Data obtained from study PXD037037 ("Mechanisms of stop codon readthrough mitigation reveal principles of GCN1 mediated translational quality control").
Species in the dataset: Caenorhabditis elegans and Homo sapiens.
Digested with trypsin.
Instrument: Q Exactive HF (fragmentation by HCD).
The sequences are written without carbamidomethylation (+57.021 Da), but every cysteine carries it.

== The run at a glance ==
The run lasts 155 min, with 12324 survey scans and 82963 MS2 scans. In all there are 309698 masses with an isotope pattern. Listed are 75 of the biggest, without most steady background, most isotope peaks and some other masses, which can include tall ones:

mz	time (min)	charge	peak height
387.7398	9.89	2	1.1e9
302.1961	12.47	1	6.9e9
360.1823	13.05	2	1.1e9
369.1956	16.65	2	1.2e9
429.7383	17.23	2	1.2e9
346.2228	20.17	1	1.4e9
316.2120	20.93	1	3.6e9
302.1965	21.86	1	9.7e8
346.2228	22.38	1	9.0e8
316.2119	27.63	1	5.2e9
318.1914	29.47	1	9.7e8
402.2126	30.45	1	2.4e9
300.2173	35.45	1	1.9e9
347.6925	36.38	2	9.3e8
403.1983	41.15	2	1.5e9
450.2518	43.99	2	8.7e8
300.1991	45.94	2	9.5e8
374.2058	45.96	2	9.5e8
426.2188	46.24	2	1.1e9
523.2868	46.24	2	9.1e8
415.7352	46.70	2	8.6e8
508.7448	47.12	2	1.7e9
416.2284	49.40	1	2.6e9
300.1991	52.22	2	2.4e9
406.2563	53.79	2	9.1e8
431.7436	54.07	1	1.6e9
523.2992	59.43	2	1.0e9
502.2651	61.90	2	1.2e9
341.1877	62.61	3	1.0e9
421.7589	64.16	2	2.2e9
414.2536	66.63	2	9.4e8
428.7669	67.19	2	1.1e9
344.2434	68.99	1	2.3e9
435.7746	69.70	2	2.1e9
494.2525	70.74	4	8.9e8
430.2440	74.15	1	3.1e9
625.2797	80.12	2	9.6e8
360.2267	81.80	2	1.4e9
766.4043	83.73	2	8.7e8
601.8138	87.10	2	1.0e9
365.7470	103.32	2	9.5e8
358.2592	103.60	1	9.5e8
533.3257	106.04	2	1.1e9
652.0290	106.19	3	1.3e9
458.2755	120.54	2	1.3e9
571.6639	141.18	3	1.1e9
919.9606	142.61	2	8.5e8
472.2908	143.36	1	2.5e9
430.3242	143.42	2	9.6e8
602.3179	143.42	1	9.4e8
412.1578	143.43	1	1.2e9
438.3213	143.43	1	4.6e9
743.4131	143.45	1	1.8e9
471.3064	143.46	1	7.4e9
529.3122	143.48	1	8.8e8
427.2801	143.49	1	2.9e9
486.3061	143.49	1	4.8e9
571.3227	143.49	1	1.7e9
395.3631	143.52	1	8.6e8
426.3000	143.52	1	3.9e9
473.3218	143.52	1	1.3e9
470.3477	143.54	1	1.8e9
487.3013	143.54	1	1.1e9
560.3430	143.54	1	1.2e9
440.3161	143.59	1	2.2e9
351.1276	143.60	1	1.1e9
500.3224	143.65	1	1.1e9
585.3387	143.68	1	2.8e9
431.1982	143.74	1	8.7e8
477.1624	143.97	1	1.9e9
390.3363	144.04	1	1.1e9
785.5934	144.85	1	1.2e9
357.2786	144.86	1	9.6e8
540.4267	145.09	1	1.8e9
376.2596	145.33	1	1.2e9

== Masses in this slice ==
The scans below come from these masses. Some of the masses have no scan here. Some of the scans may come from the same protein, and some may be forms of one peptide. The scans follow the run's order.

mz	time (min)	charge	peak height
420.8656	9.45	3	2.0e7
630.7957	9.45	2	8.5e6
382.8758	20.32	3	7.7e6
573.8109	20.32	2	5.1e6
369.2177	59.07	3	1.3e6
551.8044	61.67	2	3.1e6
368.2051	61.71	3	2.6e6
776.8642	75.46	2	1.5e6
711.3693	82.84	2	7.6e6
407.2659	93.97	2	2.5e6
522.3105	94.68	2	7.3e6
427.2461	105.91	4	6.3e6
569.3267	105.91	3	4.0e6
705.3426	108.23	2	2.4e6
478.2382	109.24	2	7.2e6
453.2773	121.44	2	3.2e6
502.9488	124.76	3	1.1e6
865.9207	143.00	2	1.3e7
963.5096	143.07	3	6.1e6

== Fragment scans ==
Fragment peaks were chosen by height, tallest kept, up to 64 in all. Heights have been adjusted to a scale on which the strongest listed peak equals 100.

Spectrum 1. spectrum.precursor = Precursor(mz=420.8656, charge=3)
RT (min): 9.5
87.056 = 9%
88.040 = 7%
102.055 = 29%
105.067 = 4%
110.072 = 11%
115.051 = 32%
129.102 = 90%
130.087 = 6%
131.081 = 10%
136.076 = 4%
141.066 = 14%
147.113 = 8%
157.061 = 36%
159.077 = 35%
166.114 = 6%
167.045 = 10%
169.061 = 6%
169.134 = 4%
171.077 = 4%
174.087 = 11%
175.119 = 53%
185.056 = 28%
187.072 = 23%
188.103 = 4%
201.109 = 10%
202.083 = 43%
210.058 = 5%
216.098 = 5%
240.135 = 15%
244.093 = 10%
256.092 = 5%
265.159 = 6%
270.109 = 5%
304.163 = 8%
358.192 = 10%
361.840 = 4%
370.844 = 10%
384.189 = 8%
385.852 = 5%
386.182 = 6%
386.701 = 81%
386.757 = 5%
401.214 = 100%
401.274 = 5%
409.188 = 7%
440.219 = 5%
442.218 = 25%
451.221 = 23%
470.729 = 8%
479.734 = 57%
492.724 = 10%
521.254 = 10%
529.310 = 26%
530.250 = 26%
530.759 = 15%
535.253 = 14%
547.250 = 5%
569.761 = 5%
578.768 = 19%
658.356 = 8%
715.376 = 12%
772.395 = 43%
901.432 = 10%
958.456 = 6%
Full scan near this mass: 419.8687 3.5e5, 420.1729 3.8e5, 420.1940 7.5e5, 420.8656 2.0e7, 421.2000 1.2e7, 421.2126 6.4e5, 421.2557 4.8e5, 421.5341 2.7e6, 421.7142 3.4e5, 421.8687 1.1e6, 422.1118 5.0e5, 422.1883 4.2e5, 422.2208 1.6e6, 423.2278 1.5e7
Leading candidate: SNTGEGGEKPER
Est. probability: 0.99
Could also be: none
Assigned peaks:
87.056	imm(N)
102.055	imm(E)
115.051	internal-GG
131.081	internal-TG-CO
141.066	internal-TG-H2O
159.077	internal-TG
169.061	internal-GE-H2O
174.087	a2+
175.119	y1+
185.056	b2-NH3+
187.072	internal-GE
188.103	internal-NT-CO
201.109	y3++
202.083	b2+
216.098	internal-NT
244.093	internal-GEG
265.159	y4++
304.163	y2+
358.192	y6++
384.189	y3-NH3+
386.701	y7++
401.214	y3+
442.218	y8-H2O++
451.221	y8++
470.729	y9-H2O++
479.734	y9++
521.254	y10-H2O++
529.310	y4+
530.250	y10++
578.768	y11-NH3++
658.356	y5+
715.376	y6+
772.395	y7+
901.432	y8+
958.456	y9+

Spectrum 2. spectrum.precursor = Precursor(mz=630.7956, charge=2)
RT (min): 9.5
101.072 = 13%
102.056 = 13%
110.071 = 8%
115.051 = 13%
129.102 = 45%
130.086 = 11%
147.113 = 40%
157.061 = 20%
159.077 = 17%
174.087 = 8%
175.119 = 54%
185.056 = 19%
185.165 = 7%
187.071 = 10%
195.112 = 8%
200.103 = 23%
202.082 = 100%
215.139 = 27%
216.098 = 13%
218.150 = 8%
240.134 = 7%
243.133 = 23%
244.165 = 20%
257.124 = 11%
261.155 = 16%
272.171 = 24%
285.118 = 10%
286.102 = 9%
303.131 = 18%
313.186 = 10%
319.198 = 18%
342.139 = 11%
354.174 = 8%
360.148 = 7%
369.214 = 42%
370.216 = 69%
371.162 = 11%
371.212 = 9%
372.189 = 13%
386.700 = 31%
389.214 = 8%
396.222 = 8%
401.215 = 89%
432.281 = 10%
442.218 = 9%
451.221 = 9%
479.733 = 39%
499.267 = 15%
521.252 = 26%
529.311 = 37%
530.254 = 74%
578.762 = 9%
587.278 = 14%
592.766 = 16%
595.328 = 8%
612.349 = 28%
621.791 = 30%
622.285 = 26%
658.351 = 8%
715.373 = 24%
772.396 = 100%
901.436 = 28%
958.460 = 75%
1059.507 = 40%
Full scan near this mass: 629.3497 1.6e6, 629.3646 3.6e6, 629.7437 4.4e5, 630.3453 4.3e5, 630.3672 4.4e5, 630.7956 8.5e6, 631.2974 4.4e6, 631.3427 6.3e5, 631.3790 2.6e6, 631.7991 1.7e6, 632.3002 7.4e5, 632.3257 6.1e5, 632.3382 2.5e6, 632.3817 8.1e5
The same neutral mass as scan 1, in a different charge state and at about the same time. The peaks in common include scan 1's y6+, y7+, y7++, y8+, y8++, y9+, y9++ and y10++.
Leading candidate: SNTGEGGEKPER
Est. probability: 0.99
Could also be: none
Assigned peaks:
102.056	imm(E)
115.051	internal-GG
159.077	internal-TG
174.087	a2+
175.119	y1+
185.056	b2-NH3+
187.071	internal-GE
202.082	b2+
216.098	internal-NT
285.118	b3-H2O+
286.102	b3-NH3+
303.131	b3+
342.139	b4-H2O+
360.148	b4+
372.189	internal-GGEK
386.700	y7++
401.215	y3+
442.218	y8-H2O++
451.221	y8++
479.733	y9++
521.252	y10-H2O++
529.311	y4+
530.254	y10++
578.762	y11-NH3++
587.278	y11++
621.791	prec-H2O++
622.285	prec-NH3++
658.351	y5+
715.373	y6+
772.396	y7+
901.436	y8+
958.460	y9+
1059.507	y10+

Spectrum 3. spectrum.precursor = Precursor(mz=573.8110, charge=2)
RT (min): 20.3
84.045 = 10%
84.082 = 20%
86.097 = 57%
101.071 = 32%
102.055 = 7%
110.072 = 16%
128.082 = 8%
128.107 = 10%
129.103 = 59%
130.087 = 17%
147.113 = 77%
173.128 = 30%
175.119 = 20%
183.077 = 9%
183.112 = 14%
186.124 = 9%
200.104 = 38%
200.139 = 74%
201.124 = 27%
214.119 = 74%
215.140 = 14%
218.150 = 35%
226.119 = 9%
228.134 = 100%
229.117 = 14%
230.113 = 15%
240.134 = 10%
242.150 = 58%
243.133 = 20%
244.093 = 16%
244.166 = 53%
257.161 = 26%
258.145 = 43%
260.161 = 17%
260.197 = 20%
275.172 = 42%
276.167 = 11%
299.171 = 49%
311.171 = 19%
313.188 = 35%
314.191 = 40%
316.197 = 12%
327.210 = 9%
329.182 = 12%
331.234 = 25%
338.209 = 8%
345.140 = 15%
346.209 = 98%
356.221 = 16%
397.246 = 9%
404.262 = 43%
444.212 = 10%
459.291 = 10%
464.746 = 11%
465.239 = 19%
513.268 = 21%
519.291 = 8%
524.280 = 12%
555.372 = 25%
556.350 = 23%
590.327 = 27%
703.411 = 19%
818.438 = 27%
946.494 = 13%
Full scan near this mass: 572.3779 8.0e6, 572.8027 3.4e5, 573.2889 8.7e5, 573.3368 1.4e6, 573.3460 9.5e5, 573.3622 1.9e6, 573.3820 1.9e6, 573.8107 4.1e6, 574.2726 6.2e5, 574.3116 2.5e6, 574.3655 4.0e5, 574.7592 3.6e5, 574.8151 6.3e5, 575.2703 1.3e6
Leading candidate: VTQDIADTRK
Est. probability: 0.99
Could also be: none
Assigned peaks:
84.045	imm(Q-NH3)
84.082	imm(K-NH3)
86.097	imm(L/I)
101.071	imm(Q)
129.103	y1-H2O+
130.087	y1-NH3+
147.113	y1+
173.128	a2+
183.112	b2-H2O+
201.124	b2+
311.171	b3-H2O+
329.182	b3+
345.140	internal-TQD
404.262	y3+
444.212	b4+
464.746	y8-H2O++
465.239	y8-NH3++
519.291	y4+
524.280	y9++
590.327	y5+
703.411	y6+
818.438	y7+
946.494	y8+

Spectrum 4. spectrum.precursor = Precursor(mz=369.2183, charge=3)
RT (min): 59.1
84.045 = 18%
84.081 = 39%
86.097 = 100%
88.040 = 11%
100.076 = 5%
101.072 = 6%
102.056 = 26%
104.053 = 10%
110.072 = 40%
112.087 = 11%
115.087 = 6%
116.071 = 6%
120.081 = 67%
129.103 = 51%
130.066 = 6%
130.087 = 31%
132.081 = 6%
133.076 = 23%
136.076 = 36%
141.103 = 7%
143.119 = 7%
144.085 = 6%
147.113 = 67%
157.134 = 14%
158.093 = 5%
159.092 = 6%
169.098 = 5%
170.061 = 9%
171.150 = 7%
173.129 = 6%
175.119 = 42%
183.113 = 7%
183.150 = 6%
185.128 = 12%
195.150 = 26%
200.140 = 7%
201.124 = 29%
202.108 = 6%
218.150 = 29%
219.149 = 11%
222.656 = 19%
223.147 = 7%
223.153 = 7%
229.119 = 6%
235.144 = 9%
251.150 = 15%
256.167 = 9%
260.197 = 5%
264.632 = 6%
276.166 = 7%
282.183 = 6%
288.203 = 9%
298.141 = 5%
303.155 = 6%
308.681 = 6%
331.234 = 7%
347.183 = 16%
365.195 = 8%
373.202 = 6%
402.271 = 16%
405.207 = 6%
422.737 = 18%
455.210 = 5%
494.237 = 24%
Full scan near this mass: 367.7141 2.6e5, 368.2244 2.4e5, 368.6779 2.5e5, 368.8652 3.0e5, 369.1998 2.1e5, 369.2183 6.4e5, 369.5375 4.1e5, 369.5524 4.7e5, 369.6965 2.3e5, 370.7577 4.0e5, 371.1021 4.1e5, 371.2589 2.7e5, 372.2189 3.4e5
Leading candidate: HINEPLAIAK
Est. probability: 0.99
Could also be: none
Assigned peaks:
84.045	imm(E-H2O)
84.081	imm(K-NH3)
86.097	imm(L/I)
102.056	imm(E)
110.072	imm(H)
129.103	y1-H2O+
130.087	y1-NH3+
147.113	y1+
200.140	y2-H2O+
201.124	y2-NH3+
218.150	y2+
223.153	a2+
251.150	b2+
256.167	internal-AIA
282.183	internal-PLA
331.234	y3+
347.183	b3-H2O+
365.195	b3+
402.271	y4+
494.237	b4+

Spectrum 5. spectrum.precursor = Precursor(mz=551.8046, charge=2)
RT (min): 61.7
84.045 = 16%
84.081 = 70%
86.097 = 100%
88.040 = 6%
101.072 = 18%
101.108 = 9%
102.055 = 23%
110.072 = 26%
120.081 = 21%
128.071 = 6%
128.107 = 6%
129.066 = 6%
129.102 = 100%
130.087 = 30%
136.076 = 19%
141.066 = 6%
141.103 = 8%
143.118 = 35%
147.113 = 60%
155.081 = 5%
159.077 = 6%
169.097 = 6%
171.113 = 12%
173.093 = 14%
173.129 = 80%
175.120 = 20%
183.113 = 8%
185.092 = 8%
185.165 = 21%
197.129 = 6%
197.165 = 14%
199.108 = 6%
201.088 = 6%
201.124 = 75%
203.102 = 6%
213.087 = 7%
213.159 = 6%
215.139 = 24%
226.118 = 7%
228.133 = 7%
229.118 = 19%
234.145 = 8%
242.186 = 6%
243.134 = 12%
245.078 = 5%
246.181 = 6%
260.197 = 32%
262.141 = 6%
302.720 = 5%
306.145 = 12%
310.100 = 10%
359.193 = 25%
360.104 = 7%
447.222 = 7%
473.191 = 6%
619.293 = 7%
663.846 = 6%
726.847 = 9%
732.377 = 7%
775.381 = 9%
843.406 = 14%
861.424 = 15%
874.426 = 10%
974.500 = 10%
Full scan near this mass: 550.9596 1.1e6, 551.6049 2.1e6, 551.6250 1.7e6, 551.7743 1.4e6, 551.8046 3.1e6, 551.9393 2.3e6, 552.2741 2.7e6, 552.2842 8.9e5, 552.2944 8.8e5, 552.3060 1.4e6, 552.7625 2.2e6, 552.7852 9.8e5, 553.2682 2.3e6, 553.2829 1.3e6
Leading candidate: KIELDEDLK
Est. probability: 0.99
Could also be: none
Assigned peaks:
84.045	imm(E-H2O)
84.081	imm(K-NH3)
86.097	imm(L/I)
88.040	imm(D)
101.108	a1+
102.055	imm(E)
129.102	y1-H2O+
130.087	y1-NH3+
147.113	y1+
234.145	b4-NH3++
242.186	b2+
260.197	y2+
360.104	internal-DED
473.191	internal-LDED
619.293	y5+
732.377	y6+
843.406	b7+
861.424	y7+
974.500	y8+

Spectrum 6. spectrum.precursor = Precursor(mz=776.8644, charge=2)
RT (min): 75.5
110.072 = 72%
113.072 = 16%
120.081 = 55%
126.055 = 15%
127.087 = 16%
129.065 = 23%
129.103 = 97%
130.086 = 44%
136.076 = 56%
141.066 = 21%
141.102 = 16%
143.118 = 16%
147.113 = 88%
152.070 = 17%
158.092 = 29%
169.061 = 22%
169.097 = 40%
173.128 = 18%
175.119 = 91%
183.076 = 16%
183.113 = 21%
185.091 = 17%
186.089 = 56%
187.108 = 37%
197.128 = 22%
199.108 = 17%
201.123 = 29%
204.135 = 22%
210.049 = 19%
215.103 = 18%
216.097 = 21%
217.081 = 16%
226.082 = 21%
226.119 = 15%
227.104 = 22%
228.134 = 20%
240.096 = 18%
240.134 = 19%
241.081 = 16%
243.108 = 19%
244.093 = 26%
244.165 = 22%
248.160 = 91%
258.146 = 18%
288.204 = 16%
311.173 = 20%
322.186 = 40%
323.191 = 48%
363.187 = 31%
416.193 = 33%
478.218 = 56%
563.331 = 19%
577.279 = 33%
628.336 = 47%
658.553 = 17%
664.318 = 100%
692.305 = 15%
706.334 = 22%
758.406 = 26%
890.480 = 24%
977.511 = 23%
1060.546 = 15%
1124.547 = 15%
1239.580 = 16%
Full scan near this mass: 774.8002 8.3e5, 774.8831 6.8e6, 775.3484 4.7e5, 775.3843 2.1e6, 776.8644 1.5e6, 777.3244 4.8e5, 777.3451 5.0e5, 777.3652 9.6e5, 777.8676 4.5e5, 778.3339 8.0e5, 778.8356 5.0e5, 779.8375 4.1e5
Leading candidate: ANQDM[+15.9949]SLLSVDDTK
Est. probability: 0.99
Could also be: none
Assigned peaks:
129.103	y1-H2O+
130.086	y1-NH3+
147.113	y1+
158.092	a2+
169.061	b2-NH3+
186.089	b2+
248.160	y2+
363.187	y3+
478.218	y4+
577.279	y5+
664.318	y6+
890.480	y8+
977.511	y9+
1060.546	y10-CH4SO+
1124.547	y10+
1239.580	y11+

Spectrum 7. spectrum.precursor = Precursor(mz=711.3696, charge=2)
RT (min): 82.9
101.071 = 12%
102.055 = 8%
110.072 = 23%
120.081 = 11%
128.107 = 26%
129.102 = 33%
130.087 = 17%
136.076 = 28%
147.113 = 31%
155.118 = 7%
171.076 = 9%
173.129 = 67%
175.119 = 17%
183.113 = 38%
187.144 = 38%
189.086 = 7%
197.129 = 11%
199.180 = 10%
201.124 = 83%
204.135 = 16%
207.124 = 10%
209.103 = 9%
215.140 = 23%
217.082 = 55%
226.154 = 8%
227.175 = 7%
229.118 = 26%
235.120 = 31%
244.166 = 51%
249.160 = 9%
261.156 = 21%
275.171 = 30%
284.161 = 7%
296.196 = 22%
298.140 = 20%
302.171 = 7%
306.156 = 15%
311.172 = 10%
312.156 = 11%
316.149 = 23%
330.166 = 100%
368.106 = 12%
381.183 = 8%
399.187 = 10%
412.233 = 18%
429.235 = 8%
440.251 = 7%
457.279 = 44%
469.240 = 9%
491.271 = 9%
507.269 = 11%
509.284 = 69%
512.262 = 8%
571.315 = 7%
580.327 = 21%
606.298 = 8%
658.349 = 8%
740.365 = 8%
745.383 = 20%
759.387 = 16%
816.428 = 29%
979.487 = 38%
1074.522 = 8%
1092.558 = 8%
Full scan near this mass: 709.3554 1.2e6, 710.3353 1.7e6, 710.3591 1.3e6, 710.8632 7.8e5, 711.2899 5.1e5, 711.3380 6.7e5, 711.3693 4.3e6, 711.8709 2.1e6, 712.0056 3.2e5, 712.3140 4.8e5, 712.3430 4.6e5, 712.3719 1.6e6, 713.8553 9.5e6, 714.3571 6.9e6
Leading candidate: TDLLYASSNPVNK
Est. probability: 0.99
Could also be: none
Assigned peaks:
129.102	y1-H2O+
130.087	y1-NH3+
136.076	imm(Y)
147.113	y1+
189.086	a2+
217.082	b2+
261.156	y2+
302.171	a3+
311.172	internal-NPV
312.156	b3-H2O+
330.166	b3+
440.251	y4-NH3+
457.279	y4+
571.315	y5+
658.349	y6+
745.383	y7+
816.428	y8+
979.487	y9+
1092.558	y10+

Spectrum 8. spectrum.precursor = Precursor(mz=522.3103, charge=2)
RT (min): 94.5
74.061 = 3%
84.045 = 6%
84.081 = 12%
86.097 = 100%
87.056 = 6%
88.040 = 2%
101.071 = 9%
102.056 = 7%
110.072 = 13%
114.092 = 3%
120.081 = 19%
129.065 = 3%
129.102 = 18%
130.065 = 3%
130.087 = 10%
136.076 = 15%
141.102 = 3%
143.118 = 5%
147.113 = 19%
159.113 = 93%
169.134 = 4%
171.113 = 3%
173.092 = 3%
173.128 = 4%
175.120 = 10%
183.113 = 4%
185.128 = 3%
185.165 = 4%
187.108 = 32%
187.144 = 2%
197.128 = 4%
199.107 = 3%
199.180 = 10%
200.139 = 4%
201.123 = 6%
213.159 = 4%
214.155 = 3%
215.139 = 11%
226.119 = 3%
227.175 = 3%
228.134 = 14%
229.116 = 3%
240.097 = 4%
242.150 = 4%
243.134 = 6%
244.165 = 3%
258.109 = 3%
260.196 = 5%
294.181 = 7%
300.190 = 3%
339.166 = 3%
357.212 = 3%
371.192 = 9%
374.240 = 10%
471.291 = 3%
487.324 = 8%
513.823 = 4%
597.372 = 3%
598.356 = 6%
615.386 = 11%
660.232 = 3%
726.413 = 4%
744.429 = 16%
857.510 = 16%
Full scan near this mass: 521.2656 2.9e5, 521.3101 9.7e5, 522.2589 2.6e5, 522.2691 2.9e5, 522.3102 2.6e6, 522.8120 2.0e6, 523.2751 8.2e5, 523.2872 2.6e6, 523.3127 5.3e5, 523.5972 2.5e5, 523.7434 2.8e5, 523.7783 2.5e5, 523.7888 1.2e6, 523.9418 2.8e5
Leading candidate: SVIEQLNLK
Est. probability: 0.99
Could also be: none
Assigned peaks:
84.045	imm(E-H2O)
84.081	imm(K-NH3)
86.097	imm(L/I)
87.056	imm(N)
101.071	imm(Q)
102.056	imm(E)
129.102	y1-H2O+
130.087	y1-NH3+
147.113	y1+
159.113	a2+
185.165	internal-VI-CO
187.108	b2+
200.139	internal-LN-CO
213.159	internal-VI
214.155	internal-QL-CO
215.139	internal-IE-CO
228.134	internal-LN
240.097	internal-EQ-H2O
242.150	internal-QL
243.134	internal-IE
244.165	y4++
258.109	internal-EQ
260.196	y2+
300.190	b3+
357.212	y3-NH3+
371.192	internal-IEQ
374.240	y3+
487.324	y4+
598.356	y5-NH3+
615.386	y5+
726.413	y6-H2O+
744.429	y6+
857.510	y7+

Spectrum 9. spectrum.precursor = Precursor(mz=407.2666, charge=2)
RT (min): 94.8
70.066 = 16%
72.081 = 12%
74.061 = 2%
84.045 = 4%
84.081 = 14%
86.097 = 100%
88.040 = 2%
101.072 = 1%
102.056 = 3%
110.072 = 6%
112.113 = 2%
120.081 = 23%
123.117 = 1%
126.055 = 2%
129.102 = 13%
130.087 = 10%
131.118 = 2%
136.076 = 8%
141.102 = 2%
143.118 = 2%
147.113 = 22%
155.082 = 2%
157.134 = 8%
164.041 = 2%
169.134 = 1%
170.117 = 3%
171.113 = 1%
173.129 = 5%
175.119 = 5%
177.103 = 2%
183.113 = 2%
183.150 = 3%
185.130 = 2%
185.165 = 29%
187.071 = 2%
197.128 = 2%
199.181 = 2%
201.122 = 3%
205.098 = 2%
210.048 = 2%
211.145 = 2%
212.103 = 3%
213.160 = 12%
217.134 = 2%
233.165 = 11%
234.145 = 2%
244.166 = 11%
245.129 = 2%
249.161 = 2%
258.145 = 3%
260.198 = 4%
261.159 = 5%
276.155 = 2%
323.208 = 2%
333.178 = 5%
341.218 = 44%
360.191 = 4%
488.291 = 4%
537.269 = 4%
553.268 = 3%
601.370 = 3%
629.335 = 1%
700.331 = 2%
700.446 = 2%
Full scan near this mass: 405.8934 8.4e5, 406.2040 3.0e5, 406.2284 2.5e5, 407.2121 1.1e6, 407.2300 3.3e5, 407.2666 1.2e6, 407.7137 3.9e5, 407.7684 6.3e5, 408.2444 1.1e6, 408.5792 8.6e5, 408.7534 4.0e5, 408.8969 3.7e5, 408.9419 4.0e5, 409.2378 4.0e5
Leading candidate: IVIFPPK
Est. probability: 0.95
Could also be: none
Assigned peaks:
70.066	imm(P)
72.081	imm(V)
84.081	imm(K-NH3)
86.097	imm(L/I)
120.081	imm(F)
129.102	y1-H2O+
130.087	y1-NH3+
147.113	y1+
185.165	a2+
213.160	b2+
217.134	internal-FP-CO
233.165	internal-IF-CO
244.166	y2+
245.129	internal-FP
261.159	internal-IF
323.208	y3-H2O+
341.218	y3+
488.291	y4+
601.370	y5+
700.446	y6+

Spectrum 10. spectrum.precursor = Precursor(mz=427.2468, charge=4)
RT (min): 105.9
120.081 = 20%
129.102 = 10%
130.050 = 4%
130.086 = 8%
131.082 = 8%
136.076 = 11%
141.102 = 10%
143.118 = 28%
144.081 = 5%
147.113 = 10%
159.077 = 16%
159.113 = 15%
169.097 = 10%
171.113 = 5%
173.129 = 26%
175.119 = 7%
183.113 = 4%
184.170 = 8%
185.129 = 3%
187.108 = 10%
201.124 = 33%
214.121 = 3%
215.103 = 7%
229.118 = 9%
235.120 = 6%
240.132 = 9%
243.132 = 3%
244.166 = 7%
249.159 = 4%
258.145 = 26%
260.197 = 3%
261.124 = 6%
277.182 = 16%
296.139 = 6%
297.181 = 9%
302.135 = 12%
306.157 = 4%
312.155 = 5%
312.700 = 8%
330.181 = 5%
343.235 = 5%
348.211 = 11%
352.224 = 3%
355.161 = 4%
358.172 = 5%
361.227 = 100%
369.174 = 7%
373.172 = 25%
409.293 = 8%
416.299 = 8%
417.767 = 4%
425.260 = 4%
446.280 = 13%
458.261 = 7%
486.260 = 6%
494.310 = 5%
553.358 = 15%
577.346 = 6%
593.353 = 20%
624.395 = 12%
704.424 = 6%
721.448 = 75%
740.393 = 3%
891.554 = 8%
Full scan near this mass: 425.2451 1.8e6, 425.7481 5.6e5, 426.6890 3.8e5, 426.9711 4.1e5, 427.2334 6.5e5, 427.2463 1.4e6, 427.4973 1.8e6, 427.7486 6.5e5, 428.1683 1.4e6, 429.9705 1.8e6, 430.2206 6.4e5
Leading candidate: ASVDIESLGIPAHLRK
Est. probability: 0.99
Could also be: none
Assigned peaks:
129.102	y1-H2O+
130.086	y1-NH3+
131.082	a2+
141.102	internal-PA-CO
143.118	internal-LG-CO
147.113	y1+
159.077	b2+
159.113	internal-SV-CO
169.097	internal-PA
171.113	internal-LG
173.129	internal-SL-CO
183.113	internal-SL-H2O
187.108	internal-SV
201.124	internal-SL
215.103	internal-VD
229.118	internal-DI
240.132	b3-H2O+
243.132	internal-IE
258.145	b3+
277.182	y4++
302.135	internal-SVD
306.157	internal-PAH
312.700	y5++
355.161	b4-H2O+
361.227	y6++
373.172	b4+
416.299	y3+
417.767	y7++
446.280	y8++
458.261	a5+
486.260	b5+
494.310	y9-NH3++
553.358	y4+
624.395	y5+
704.424	y6-NH3+
721.448	y6+
891.554	y8+

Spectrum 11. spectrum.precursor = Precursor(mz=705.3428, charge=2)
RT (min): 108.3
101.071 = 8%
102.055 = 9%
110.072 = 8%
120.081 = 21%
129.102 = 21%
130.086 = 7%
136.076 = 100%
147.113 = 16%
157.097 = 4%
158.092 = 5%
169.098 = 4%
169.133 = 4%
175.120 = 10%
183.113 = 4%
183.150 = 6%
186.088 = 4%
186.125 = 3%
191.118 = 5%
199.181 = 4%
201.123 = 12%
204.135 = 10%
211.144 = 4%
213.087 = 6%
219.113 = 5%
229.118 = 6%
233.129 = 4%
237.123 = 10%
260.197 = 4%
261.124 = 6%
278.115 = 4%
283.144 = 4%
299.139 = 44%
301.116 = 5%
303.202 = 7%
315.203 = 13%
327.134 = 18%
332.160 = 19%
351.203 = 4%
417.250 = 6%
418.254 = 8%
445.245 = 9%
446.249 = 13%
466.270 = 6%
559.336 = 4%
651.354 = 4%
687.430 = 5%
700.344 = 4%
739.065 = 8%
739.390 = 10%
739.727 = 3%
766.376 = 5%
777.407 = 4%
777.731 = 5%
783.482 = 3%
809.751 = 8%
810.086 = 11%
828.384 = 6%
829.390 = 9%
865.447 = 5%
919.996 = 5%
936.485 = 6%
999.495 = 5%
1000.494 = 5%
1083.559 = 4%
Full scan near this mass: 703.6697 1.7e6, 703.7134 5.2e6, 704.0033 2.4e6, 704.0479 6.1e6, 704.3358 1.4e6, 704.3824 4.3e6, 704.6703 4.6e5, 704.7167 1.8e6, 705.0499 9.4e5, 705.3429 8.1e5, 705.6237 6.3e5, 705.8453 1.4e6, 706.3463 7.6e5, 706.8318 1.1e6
Leading candidate: YYFAVDNAYVGK
Est. probability: 0.99
Could also be: none
Assigned peaks:
120.081	imm(F)
129.102	y1-H2O+
130.086	y1-NH3+
136.076	imm(Y)
147.113	y1+
157.097	internal-VG
158.092	internal-NA-CO
186.088	internal-NA
186.125	y2-H2O+
191.118	internal-FA-CO
204.135	y2+
219.113	internal-FA
299.139	a2+
301.116	internal-DNA
303.202	y3+
327.134	b2+
466.270	y4+
651.354	y6+
766.376	y7+
865.447	y8+
936.485	y9+
1083.559	y10+

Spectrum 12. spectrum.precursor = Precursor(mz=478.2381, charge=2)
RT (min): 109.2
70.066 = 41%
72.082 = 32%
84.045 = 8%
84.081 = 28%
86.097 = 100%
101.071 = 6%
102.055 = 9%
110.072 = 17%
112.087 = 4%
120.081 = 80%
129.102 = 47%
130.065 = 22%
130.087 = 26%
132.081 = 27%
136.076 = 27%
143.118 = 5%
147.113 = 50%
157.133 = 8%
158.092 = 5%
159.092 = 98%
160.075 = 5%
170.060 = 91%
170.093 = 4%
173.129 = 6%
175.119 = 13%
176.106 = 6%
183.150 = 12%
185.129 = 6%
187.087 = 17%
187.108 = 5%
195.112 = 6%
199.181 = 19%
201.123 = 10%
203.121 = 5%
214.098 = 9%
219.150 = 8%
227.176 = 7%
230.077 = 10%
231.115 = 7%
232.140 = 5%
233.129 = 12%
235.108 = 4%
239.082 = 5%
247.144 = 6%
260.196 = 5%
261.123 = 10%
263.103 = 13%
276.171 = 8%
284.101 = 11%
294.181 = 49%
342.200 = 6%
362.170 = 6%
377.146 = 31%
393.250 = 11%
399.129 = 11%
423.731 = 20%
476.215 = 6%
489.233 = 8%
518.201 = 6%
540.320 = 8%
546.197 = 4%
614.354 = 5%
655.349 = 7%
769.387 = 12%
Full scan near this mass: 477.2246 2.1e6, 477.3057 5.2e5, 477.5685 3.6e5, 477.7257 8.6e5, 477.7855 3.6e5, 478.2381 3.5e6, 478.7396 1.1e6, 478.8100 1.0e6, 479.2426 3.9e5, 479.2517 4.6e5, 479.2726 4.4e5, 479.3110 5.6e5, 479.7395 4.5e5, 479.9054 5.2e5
Leading candidate: WNDFVFK
Est. probability: 0.99
Could also be: none
Assigned peaks:
72.082	imm(V)
84.081	imm(K-NH3)
120.081	imm(F)
129.102	y1-H2O+
130.087	y1-NH3+
147.113	y1+
159.092	imm(W)
276.171	y2-H2O+
284.101	b2-NH3+
294.181	y2+
362.170	internal-DFV
377.146	internal-NDF
393.250	y3+
399.129	b3-NH3+
476.215	internal-NDFV
540.320	y4+
546.197	b4-NH3+
655.349	y5+
769.387	y6+

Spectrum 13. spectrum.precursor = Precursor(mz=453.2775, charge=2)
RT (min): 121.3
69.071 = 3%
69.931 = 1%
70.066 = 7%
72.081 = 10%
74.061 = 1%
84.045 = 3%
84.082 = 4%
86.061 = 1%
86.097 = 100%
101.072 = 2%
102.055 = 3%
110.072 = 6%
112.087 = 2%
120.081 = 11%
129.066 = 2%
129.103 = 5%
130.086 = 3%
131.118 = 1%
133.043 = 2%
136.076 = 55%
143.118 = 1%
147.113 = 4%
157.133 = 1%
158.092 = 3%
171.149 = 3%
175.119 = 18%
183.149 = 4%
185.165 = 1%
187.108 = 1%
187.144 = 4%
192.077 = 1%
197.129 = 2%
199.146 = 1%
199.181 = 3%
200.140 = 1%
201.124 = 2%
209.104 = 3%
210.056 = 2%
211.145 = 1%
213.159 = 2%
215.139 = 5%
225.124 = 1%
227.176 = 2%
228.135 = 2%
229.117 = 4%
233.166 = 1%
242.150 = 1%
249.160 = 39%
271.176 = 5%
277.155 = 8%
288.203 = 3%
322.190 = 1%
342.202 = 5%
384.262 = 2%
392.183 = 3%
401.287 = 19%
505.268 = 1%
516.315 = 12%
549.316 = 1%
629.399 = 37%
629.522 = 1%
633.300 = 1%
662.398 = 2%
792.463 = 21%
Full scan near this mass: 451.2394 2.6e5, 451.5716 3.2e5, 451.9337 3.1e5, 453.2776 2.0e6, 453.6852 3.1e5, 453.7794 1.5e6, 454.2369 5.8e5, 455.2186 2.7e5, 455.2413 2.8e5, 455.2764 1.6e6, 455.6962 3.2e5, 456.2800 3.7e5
Leading candidate: IYLDLIR
Est. probability: 0.95
Could also be: none
Assigned peaks:
86.097	imm(L/I)
112.087	imm(R-NH3)
136.076	imm(Y)
158.092	y1-NH3+
175.119	y1+
199.181	internal-LI-CO
201.124	internal-LD-CO
227.176	internal-LI
229.117	internal-LD
249.160	a2+
271.176	y2-NH3+
277.155	b2+
288.203	y2+
342.202	internal-LDL
384.262	y3-NH3+
392.183	internal-YLD
401.287	y3+
505.268	b4+
516.315	y4+
629.399	y5+
792.463	y6+

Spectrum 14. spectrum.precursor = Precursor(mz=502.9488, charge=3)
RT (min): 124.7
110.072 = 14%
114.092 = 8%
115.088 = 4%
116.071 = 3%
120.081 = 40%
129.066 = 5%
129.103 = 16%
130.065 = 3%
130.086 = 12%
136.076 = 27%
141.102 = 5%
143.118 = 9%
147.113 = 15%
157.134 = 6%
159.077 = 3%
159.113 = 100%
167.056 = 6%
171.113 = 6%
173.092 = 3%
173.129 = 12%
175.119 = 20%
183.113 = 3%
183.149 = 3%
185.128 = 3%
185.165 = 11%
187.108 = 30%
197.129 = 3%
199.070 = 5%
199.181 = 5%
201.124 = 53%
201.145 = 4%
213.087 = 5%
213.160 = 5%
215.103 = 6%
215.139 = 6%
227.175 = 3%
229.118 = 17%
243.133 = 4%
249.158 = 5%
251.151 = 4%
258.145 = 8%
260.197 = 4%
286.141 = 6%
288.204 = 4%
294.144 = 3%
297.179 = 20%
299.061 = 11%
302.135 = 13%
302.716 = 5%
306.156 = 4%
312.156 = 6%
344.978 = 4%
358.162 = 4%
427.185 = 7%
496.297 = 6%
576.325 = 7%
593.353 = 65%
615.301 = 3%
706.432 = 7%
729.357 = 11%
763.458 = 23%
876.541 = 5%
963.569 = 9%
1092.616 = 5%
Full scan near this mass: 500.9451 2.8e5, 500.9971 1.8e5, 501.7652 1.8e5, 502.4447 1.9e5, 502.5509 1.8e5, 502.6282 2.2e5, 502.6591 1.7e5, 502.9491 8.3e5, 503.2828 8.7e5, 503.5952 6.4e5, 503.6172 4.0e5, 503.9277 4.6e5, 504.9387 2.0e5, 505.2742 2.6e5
Leading candidate: SVDIESLGIPAHLR
Est. probability: 0.99
Could also be: none
Assigned peaks:
110.072	imm(H)
143.118	internal-LG-CO
159.113	a2+
171.113	internal-LG
173.129	internal-SL-CO
175.119	y1+
183.113	internal-SL-H2O
187.108	b2+
201.124	internal-SL
215.103	internal-VD
215.139	internal-IE-CO
229.118	internal-DI
243.133	internal-IE
251.151	internal-HL
258.145	internal-SLG
288.204	y2+
297.179	y5++
302.135	b3+
306.156	internal-PAH
358.162	internal-DIE
496.297	y4+
576.325	y5-NH3+
593.353	y5+
706.432	y6+
763.458	y7+
876.541	y8+
963.569	y9+
1092.616	y10+

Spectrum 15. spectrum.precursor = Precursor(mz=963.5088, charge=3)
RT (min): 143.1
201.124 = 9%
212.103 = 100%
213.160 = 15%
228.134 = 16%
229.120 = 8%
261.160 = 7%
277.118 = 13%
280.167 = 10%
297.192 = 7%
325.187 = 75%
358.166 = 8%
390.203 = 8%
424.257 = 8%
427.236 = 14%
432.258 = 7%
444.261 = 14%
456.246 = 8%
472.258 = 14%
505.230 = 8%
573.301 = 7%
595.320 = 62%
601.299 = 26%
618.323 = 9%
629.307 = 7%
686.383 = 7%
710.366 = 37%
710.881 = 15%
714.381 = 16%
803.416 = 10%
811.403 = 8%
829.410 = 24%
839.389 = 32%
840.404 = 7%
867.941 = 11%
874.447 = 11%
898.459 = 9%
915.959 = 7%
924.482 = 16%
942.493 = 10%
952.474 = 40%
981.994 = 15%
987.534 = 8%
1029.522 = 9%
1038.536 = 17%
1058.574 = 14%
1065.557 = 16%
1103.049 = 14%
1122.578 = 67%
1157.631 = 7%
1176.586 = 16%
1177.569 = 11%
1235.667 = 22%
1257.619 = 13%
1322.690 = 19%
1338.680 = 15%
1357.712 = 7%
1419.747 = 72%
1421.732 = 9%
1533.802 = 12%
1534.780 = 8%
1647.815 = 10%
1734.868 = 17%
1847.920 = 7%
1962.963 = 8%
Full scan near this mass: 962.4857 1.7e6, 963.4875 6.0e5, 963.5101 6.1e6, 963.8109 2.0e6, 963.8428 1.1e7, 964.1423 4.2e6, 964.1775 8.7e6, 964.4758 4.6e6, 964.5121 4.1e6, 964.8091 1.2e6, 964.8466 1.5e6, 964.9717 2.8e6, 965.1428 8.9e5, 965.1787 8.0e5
Leading candidate: VLPNLFELDLSNNPSLGLLEDYREK
Est. probability: 0.99
Could also be: none
Assigned peaks:
201.124	internal-LS
212.103	internal-PN
213.160	b2+
228.134	internal-NL
229.120	internal-LD
261.160	internal-LF
277.118	internal-FE
325.187	internal-LPN
390.203	internal-LFE
424.257	b4+
432.258	y3+
472.258	internal-PNLF
505.230	internal-FELD
595.320	y4+
601.299	internal-PNLFE
618.323	y10++
710.366	y12++
714.381	internal-PNLFEL
839.389	y6+
867.941	y15++
915.959	y16-NH3++
924.482	y16++
952.474	y7+
981.994	y17++
1029.522	y18-H2O++
1038.536	y18++
1065.557	y8+
1103.049	y19++
1122.578	y9+
1176.586	y20++
1235.667	y10+
1322.690	y11+
1338.680	y23++
1419.747	y12+
1533.802	y13+
1647.815	y14+
1734.868	y15+
1847.920	y16+
1962.963	y17+

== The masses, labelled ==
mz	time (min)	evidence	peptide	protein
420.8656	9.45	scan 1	SNTGEGGEKPER	glutamate synthase (NADH) (G5EF05)
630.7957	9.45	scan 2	SNTGEGGEKPER	glutamate synthase (NADH) (G5EF05)
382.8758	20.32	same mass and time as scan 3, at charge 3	VTQDIADTRK	glutamate synthase (NADH) (G5EF05)
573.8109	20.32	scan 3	VTQDIADTRK	glutamate synthase (NADH) (G5EF05)
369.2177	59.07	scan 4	HINEPLAIAK	glutamate synthase (NADH) (G5EF05)
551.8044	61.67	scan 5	KIELDEDLK	glutamate synthase (NADH) (G5EF05)
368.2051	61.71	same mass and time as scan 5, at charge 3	KIELDEDLK	glutamate synthase (NADH) (G5EF05)
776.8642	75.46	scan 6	ANQDM[+15.9949]SLLSVDDTK	glutamate synthase (NADH) (G5EF05)
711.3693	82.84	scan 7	TDLLYASSNPVNK	glutamate synthase (NADH) (G5EF05)
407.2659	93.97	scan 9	IVIFPPK	glutamate synthase (NADH) (G5EF05)
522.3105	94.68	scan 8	SVIEQLNLK	glutamate synthase (NADH) (G5EF05)
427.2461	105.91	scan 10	ASVDIESLGIPAHLRK	glutamate synthase (NADH) (G5EF05)
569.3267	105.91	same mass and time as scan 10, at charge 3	ASVDIESLGIPAHLRK	glutamate synthase (NADH) (G5EF05)
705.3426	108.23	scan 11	YYFAVDNAYVGK	yif-1
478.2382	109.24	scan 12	WNDFVFK	glutamate synthase (NADH) (G5EF05)
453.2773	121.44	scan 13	IYLDLIR	glutamate synthase (NADH) (G5EF05)
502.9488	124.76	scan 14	SVDIESLGIPAHLR	glutamate synthase (NADH) (G5EF05)
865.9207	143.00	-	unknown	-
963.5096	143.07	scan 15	VLPNLFELDLSNNPSLGLLEDYREK	F33H2.3

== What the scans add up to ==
- Scans 1, 2, 3, 4, 5, 6, 7, 8, 9, 10, 12, 13 and 14: 12 peptides of glutamate synthase (NADH) (CELE_W07E11.1, G5EF05). These scans cover residues 425-433, 450-456, 844-853, 940-951, 1008-1017, 1224-1236, 1370-1376, 1546-1559, 1649-1664, 1738-1744 and 2092-2100 of its 2175 residues.